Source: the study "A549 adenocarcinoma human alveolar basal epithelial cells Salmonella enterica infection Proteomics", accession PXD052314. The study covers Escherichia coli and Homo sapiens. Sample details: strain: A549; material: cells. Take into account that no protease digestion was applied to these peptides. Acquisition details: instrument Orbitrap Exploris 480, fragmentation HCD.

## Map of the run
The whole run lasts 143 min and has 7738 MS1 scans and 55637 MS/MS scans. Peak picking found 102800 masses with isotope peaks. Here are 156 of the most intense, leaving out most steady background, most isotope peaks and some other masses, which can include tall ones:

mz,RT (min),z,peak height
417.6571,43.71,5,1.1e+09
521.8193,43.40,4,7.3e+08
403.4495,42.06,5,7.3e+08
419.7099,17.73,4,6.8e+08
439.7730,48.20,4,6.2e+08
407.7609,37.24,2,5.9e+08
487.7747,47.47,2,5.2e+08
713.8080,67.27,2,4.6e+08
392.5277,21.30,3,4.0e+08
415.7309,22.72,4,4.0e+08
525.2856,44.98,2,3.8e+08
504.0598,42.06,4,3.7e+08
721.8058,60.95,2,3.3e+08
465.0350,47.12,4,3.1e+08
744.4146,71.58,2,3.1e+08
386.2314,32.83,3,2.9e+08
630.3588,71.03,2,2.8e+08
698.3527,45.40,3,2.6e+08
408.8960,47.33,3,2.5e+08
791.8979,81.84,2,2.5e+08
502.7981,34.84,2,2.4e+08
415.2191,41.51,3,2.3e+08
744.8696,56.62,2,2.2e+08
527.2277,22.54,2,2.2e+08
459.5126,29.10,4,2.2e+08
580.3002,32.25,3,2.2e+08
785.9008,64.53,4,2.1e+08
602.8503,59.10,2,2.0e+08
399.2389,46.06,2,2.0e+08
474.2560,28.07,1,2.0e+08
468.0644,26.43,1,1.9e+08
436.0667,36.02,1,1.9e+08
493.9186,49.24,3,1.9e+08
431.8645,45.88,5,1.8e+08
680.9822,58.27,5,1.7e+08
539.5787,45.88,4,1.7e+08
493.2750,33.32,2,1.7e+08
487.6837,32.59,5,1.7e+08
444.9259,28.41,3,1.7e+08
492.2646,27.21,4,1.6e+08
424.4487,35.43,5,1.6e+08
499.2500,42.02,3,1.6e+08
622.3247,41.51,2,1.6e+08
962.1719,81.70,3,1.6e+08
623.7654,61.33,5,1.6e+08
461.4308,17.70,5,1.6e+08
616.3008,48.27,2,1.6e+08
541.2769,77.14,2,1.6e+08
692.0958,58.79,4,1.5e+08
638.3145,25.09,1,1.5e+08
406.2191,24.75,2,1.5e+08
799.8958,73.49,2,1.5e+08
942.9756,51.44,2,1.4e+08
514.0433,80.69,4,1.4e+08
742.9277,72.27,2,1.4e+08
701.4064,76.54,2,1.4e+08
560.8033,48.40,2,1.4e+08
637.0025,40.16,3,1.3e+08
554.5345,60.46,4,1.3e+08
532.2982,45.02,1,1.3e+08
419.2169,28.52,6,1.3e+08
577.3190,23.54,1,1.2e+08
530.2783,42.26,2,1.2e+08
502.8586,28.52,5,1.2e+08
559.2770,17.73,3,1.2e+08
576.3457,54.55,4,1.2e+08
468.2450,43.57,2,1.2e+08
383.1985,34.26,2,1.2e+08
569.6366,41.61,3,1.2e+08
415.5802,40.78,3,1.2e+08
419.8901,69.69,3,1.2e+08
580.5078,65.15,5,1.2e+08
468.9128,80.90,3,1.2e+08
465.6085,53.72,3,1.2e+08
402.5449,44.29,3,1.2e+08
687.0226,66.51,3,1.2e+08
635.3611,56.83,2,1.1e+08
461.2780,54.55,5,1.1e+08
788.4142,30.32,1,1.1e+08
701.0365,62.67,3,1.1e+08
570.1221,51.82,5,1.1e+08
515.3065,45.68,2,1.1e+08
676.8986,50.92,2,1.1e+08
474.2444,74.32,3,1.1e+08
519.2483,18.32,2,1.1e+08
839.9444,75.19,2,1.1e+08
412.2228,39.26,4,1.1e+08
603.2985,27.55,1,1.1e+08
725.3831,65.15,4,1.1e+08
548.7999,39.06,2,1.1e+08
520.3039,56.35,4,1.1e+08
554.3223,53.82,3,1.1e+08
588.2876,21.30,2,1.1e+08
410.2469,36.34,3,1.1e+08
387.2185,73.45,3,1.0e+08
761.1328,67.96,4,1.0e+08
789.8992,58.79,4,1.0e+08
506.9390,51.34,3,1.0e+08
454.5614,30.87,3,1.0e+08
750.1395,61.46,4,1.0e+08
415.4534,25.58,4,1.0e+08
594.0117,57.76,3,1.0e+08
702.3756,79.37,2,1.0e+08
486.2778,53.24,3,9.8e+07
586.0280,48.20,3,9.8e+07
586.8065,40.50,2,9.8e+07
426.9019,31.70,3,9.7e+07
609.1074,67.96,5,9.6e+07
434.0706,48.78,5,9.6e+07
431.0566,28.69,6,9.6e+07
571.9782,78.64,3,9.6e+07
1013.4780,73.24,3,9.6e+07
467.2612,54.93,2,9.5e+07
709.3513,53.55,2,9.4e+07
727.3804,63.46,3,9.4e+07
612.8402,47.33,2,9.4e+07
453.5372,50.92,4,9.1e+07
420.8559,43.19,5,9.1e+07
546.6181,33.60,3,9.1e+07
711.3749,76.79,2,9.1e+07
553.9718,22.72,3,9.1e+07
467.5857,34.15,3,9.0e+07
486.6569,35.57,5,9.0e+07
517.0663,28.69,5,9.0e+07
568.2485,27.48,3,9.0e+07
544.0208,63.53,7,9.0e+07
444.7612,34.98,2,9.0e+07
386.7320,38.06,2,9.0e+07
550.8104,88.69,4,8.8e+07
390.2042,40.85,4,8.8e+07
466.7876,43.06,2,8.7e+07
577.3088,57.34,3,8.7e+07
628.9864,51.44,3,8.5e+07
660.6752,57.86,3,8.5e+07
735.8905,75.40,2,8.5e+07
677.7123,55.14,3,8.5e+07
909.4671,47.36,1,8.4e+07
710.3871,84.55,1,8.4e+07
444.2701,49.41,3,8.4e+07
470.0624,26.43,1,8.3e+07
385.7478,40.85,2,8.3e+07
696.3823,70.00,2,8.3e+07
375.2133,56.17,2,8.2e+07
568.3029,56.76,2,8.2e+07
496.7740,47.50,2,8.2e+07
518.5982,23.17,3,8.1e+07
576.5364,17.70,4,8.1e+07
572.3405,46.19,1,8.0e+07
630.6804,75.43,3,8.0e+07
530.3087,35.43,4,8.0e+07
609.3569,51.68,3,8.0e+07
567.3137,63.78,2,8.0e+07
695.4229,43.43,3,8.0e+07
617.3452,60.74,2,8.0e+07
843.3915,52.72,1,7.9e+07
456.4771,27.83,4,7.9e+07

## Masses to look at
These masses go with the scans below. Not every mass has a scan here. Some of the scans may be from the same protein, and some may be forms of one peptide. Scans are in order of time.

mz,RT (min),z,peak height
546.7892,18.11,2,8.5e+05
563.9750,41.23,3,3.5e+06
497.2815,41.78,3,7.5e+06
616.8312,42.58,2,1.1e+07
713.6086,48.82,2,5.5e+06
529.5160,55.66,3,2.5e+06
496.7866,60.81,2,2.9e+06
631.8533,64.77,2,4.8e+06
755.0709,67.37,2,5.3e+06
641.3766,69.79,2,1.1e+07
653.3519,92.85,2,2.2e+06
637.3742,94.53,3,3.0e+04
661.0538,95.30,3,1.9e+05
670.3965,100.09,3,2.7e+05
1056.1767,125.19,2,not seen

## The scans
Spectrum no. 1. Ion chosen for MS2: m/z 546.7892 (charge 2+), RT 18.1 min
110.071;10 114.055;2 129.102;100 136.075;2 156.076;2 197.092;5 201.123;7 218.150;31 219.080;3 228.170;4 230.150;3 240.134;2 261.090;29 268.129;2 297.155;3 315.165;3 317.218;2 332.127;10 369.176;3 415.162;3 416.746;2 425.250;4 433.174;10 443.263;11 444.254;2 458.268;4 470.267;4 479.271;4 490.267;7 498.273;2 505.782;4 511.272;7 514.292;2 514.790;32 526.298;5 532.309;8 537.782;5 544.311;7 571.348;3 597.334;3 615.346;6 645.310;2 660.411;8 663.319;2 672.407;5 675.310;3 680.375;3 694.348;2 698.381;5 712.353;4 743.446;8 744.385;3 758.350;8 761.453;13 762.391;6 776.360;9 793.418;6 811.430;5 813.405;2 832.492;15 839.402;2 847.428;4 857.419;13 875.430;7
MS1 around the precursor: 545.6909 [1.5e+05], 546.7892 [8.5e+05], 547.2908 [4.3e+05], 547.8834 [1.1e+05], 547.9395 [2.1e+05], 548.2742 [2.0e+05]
Top hit: unassigned

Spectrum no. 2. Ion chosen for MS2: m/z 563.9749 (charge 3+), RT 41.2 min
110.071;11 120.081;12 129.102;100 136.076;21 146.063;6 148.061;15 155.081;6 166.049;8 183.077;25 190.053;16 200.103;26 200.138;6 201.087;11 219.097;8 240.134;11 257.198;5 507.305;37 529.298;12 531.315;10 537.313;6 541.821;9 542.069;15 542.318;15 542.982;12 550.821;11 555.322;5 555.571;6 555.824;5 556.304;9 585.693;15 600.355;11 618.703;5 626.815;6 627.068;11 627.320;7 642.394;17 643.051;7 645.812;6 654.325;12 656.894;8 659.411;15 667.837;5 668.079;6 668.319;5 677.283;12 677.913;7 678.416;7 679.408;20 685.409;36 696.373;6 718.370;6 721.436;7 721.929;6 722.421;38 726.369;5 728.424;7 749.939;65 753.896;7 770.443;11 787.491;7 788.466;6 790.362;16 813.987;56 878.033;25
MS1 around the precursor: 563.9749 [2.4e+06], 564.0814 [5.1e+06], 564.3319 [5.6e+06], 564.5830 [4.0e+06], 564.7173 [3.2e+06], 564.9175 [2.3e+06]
Top hit: (ac)-M(ox)EKTELIQKAKLAE (secure, 99%)
Ions assigned: y1 +E 148.061, y2 +A 219.097, y5 +AKL 531.315, y6 +K 659.411, b1 +(ac)-M(ox) 190.053, b5 677.283, b6 +L 790.362, y2-H2O 201.087, y7-NH3 770.443, b6-CH4SO 726.369

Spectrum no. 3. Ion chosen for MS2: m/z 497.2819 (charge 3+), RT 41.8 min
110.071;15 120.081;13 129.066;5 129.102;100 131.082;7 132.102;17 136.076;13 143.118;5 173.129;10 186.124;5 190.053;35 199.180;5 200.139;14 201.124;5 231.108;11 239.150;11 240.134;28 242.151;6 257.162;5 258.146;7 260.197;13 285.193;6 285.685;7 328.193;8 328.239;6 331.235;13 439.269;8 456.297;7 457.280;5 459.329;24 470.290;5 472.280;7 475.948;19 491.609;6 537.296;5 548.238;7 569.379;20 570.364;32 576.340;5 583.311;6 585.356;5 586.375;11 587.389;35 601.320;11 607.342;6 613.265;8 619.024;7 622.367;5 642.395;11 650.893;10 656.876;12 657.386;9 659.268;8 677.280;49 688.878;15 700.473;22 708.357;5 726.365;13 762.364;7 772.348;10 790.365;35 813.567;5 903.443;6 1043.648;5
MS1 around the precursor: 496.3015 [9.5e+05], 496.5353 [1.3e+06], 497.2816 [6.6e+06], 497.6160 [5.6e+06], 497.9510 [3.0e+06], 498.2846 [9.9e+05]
Relative to scan 2, the neutral mass is about 200.08 Da lighter. The peaks in common include scan 2's b1, b5 and b6. Moved by the same mass: that scan's y5 to 331.235 (y3 here), y6 to 459.329 (y4 here).
Top hit: (ac)-M(ox)EKTELIQKAKL (secure, 99%)
Ions assigned: y1 +L 132.102, y2 +K 260.197, y3 +A 331.235, y4 +K 459.329, y5 +Q 587.389, y6 +I 700.473, y9 +TEL 1043.648, y10++ +K 586.375, y11++ +E 650.893, b1 +(ac)-M(ox) 190.053, b4 +EKT 548.238, b5 +E 677.280, b6 +L 790.365, b7 +I 903.443, y5-NH3 570.364, y5-NH3++ 285.685, b5-H2O 659.268, b6-CH4SO 726.365, b6-H2O 772.348, p-CH4SO+++ 475.948, p-NH3+++ 491.609, internal KA 200.139, internal EK-H2O 240.134, internal IQ 242.151, internal QK 257.162, internal EK 258.146, internal KTEL 472.280

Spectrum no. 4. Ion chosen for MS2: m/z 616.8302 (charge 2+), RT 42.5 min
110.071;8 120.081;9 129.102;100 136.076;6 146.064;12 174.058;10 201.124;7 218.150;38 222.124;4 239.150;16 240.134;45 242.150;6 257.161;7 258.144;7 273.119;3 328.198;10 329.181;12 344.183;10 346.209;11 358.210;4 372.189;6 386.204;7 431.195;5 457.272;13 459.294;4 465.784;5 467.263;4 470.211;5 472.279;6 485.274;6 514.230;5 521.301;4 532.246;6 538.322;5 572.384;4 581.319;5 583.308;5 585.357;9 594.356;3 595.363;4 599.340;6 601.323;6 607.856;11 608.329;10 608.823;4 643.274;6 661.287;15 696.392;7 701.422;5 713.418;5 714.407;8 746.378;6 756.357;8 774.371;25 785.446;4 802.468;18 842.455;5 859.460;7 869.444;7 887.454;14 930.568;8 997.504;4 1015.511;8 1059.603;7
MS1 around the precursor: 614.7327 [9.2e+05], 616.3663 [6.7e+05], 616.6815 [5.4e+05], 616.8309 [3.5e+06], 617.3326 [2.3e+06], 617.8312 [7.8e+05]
Top hit: (ac)-MEKTELIQKA (secure, 99%)
Ions assigned: y2 +KA 218.150, y3 +Q 346.209, y4 +I 459.294, y5 +L 572.384, y6 +E 701.422, y7 +T 802.468, y8 +K 930.568, y8++ 465.784, y9 +E 1059.603, b1 +(ac)-M 174.058, b3 +EK 431.195, b4 +T 532.246, b5 +E 661.287, b6 +L 774.371, b7 +I 887.454, b8 +Q 1015.511, y2-NH3 201.124, y3-H2O 328.198, y3-NH3 329.181, y7-NH3 785.446, y8-NH3++ 457.272, y9-H2O++ 521.301, b4-H2O 514.230, b5-H2O 643.274, b6-H2O 756.357, b7-H2O 869.444, b8-H2O 997.504, a1 146.064, a6 746.378, a7 859.460, internal EK-H2O 240.134, internal IQ 242.150, internal QK 257.161, internal EK 258.144, internal TEL 344.183, internal KTEL 472.279

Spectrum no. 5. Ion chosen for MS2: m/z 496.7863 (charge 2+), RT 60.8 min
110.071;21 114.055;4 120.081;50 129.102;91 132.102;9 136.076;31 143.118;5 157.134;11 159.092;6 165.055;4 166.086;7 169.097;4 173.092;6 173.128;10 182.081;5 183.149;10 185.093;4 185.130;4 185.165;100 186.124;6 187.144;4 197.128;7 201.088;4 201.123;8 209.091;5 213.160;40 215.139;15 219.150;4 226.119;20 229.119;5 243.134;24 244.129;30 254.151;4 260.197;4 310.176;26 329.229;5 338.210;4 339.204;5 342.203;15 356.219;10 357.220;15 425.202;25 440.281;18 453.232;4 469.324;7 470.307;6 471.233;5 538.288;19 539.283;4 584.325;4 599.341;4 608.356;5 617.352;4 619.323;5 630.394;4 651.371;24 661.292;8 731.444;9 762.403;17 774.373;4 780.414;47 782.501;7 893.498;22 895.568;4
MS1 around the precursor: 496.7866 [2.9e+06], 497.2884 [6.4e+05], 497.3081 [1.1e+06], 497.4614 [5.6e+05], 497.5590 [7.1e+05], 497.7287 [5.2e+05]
Top hit: VLELLDKY (secure, 99%)
Ions assigned: y1 +Y 182.081, y2 +K 310.176, y3 +D 425.202, y4 +L 538.288, y5 +L 651.371, y6 +E 780.414, y7 +L 893.498, b2 +VL 213.160, b3 +E 342.203, y6-H2O 762.403, a2 185.165, internal LD-CO 201.123, internal LE-CO 215.139, internal LD 229.119, internal LE 243.134, internal DK 244.129, internal LEL-H2O 338.210, internal LEL 356.219, Imm-Y 136.076

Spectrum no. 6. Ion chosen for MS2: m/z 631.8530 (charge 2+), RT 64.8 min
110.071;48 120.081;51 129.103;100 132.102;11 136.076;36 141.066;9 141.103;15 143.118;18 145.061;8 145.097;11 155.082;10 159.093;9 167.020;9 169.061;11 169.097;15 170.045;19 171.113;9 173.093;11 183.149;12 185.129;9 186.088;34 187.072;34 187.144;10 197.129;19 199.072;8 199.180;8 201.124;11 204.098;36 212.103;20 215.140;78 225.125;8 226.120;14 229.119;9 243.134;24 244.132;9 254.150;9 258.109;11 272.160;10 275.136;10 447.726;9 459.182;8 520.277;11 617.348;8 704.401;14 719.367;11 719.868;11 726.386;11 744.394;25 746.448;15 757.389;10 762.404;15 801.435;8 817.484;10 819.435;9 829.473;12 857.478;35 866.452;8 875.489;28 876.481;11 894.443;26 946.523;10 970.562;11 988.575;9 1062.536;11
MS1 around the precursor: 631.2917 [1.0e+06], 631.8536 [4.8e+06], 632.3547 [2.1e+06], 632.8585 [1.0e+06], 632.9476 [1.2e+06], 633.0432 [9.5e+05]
Top hit: ELLDKYLIANA (secure, 99%)
Ions assigned: y2 +NA 204.098, y3 +A 275.136, b2 +EL 243.134, b6 762.404, b7 +L 875.489, b8 +I 988.575, y2-H2O 186.088, y2-NH3 187.072, y3-NH3 258.109, b2-H2O 225.125, b6-H2O 744.394, b7-H2O 857.478, b8-H2O 970.562, a2 215.140, internal LDKY 520.277, Imm-Y 136.076

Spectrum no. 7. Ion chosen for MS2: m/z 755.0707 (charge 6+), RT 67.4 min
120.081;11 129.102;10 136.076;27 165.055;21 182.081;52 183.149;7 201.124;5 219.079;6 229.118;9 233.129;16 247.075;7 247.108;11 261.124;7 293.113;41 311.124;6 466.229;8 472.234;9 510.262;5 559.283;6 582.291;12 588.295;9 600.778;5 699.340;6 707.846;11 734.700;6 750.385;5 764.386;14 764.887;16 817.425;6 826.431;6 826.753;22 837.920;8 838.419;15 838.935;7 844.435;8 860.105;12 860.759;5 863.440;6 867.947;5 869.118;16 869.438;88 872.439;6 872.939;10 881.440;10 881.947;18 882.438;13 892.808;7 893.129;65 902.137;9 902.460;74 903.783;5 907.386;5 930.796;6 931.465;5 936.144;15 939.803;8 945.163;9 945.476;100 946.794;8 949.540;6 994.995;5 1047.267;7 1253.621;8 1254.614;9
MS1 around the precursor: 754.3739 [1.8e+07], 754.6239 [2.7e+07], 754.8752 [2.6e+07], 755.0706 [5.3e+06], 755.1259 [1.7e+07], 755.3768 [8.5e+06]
Top hit: no reliable match

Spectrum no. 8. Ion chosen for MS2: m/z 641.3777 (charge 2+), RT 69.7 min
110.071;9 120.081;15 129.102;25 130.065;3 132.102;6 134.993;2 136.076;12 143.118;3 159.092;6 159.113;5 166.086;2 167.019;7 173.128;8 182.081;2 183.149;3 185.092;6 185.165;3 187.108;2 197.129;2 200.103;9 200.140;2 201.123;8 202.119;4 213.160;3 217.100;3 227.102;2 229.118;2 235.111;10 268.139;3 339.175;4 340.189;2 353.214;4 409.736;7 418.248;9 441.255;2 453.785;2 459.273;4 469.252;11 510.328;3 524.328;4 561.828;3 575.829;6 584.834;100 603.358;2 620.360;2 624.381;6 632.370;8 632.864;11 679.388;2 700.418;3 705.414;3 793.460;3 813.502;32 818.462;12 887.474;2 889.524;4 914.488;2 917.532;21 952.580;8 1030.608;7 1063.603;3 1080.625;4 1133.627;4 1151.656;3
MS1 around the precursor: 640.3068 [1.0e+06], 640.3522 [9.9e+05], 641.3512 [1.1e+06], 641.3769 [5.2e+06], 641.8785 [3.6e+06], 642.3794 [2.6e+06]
Top hit: (ac)-AAQRPLRVLCL (probable, 95%)
Ions assigned: y1 +L 132.102, y2 +C 235.111, y7 813.502, b2 +(ac)-AA 185.092, b4 +QR 469.252, b6 +PL 679.388, b7++ +R 418.248, b9++ +VL 524.328, b10++ +C 575.829, y2-H2O 217.100, y8-NH3 952.580, y9-NH3 1080.625, b7-NH3 818.462, b7-NH3++ 409.736, b8-NH3 917.532, b8-NH3++ 459.273, b9-NH3 1030.608, b10-NH3 1133.627, a4 441.255, p-H2O++ 632.370, p-NH3++ 632.864

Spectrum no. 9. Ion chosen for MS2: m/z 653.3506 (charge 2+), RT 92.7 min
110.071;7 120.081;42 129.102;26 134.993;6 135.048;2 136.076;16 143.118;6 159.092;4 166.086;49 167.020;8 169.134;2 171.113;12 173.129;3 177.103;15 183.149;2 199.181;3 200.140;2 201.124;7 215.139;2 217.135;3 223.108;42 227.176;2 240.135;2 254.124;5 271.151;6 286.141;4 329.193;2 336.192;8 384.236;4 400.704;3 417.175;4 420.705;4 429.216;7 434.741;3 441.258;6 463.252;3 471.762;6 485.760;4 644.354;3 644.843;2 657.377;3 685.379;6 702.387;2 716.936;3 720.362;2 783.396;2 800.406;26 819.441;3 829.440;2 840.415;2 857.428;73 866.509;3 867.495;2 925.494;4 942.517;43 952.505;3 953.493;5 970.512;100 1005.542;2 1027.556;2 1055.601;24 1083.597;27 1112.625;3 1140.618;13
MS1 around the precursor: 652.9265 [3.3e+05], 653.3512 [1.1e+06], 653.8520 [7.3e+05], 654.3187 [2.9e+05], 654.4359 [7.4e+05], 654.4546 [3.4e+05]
Top hit: NRLGPFDGLLGF (secure, 99%)
Ions assigned: y1 +F 166.086, y2 +G 223.108, y3 +L 336.192, b2 +NR 271.151, b3 +L 384.236, b4 +G 441.258, b6 +PF 685.379, b7 +D 800.406, b7++ 400.704, b8 +G 857.428, b8++ 429.216, b9 +L 970.512, b9++ 485.760, b10 +L 1083.597, b11 +G 1140.618, b2-NH3 254.124, b8-NH3++ 420.705, b9-H2O 952.505, b9-NH3 953.493, a9 942.517, a10 1055.601, a11 1112.625, p-NH3++ 644.843, internal LG-CO 143.118, internal LG 171.113, internal LL-CO 199.181, internal LL 227.176, internal DGL 286.141, internal GPFD 417.175, Imm-F 120.081

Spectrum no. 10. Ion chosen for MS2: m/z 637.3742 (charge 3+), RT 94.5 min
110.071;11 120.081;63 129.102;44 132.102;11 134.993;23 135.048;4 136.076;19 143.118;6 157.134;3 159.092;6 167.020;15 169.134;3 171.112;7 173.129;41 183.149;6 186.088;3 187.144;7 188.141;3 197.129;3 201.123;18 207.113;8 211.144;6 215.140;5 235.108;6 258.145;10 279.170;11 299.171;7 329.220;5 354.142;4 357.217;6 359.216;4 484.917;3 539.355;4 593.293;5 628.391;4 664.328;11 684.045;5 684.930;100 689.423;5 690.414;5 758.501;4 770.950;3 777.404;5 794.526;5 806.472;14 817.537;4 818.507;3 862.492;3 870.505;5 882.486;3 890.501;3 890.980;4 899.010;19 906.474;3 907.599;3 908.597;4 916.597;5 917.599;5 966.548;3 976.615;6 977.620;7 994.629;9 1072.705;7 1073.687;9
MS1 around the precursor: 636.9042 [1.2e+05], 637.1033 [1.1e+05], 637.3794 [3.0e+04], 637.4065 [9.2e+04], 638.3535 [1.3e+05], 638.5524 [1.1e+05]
Top hit: LGQAGDPRFPLPRFILL (probable, 90%)
Ions assigned: y1 +L 132.102, y6 758.501, y11++ 684.930, y13++ +GD 770.950, y14++ +A 806.472, y15++ +Q 870.505, y16++ +G 899.010, b2 +LG 171.112, b3 +Q 299.171, y16-NH3++ 890.501, b8-H2O 777.404, a2 143.118, Imm-F 120.081

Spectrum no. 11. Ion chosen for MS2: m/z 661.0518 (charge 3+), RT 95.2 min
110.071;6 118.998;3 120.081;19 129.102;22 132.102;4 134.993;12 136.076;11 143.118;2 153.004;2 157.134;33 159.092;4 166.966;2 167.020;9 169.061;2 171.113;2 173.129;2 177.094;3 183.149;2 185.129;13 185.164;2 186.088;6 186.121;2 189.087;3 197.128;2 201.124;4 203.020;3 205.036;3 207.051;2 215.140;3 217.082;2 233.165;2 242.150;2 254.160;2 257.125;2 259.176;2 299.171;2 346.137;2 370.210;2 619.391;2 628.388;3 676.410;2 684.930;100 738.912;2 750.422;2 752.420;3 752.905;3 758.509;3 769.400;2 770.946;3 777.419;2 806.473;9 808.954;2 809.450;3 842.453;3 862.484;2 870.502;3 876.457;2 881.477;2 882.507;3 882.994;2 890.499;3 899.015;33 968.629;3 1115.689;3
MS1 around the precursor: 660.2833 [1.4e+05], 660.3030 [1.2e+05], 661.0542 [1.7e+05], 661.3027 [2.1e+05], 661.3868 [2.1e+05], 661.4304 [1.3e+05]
Against scan 10, this peptide measures about 71.03 Da heavier. The peaks in common include scan 10's y1, y11++, y13++, y14++, y15++ and y16++. Moved by the same mass: scan 10's b2 to 242.150 (b3 here), b3 to 370.210 (b4 here).
Top hit: ALGQAGDPRFPLPRFILL (secure, 99%)
Ions assigned: y1 +L 132.102, y8 968.629, y9 +F 1115.689, y11++ +PR 684.930, y13++ +GD 770.946, y14++ +A 806.473, y15++ +Q 870.502, y16++ +G 899.015, b2 +AL 185.129, b3 +G 242.150, b4 +Q 370.210, b14++ 738.912, y11-NH3++ 676.410, y16-NH3++ 890.499, a2 157.134, internal LG-CO 143.118, internal LG 171.113, internal GQ 186.088, internal PR 254.160, internal GQA 257.125, internal LGQ 299.171, Imm-F 120.081

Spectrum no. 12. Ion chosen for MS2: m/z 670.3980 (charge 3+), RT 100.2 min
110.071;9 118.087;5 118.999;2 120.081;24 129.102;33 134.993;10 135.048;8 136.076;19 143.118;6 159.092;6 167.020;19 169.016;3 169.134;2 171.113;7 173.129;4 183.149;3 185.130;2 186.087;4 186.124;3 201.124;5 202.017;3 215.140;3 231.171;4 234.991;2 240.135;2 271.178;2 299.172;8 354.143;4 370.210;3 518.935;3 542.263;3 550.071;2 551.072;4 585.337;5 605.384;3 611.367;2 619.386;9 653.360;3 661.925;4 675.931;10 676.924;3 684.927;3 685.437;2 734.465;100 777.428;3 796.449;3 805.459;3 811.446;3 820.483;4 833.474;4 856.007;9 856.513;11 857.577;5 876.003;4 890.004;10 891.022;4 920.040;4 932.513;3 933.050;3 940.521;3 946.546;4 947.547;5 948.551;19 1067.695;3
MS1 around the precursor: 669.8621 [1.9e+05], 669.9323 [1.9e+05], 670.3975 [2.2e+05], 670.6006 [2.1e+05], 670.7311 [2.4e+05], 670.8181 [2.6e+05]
Relative to scan 10, the neutral mass is about 99.07 Da heavier. Recurring here: that scan's b2 and b3. Shifted by that mass, divided by the ion's charge: that scan's y1 to 231.171 (y2 here), y6 to 857.577 (y7 here), y11++ to 734.465 (y12++ here), y13++ to 820.483 (y14++ here), y14++ to 856.007 (y15++ here).
Top hit: LGQAGDPRFPLPRFILLV (secure, 99%)
Ions assigned: y1 +V 118.087, y2 +L 231.171, y7 857.577, y9 +PL 1067.695, y12++ +PRF 734.465, y14++ +GD 820.483, y15++ +A 856.007, y16++ +Q 920.040, y17++ +G 948.551, b2 +LG 171.113, b3 +Q 299.172, b4 +A 370.210, b6 +GD 542.263, b15++ 833.474, b16++ +L 890.004, b17++ +L 946.546, a2 143.118, a3 271.178, internal GQ 186.087, internal PRFPL 611.367, Imm-F 120.081, y15++ isotope 856.513

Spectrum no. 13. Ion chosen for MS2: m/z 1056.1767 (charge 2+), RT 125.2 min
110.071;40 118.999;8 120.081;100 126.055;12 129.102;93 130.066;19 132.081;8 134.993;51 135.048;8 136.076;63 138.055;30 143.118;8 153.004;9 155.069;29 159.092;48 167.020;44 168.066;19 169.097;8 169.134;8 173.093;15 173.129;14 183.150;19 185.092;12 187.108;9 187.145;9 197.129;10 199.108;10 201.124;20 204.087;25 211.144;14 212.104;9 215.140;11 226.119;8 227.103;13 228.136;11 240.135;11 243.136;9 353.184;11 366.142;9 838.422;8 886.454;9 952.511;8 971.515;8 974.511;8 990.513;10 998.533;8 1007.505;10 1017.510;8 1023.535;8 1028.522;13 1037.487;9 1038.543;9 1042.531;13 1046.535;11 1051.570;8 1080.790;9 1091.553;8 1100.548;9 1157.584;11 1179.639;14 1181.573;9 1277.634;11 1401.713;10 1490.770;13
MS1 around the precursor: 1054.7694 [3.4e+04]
Top hit: not identified

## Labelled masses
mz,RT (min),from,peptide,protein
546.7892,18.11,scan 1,unknown,-
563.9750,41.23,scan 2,(ac)-M(ox)EKTELIQKAKLAE,YWHAQ
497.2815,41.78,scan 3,(ac)-M(ox)EKTELIQKAKL,YWHAQ
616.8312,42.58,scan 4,(ac)-MEKTELIQKA,YWHAQ
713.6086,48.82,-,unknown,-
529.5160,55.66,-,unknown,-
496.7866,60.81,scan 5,VLELLDKY,YWHAQ (or a close relative)
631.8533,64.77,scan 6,ELLDKYLIANA,YWHAQ
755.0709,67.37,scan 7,unknown,-
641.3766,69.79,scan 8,(ac)-AAQRPLRVLCL,OVCA2
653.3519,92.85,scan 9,NRLGPFDGLLGF,OVCA2
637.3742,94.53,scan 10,LGQAGDPRFPLPRFILL,OVCA2
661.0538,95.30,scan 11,ALGQAGDPRFPLPRFILL,OVCA2
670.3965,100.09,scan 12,LGQAGDPRFPLPRFILLV,OVCA2
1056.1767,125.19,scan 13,unknown,-

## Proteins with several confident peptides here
- Scans 2, 3, 4, 5 and 6: 5 peptides of 14-3-3 protein theta (YWHAQ, P27348). These scans cover residues 1-14 and 97-109 of its 245 residues. 1 of the peptides could also come from a close relative.
- Scans 8, 9, 10, 11 and 12: 5 peptides of Esterase OVCA2 (OVCA2, Q8WZ82). These scans cover residues 2-12, 107-118 and 130-148 of its 227 residues.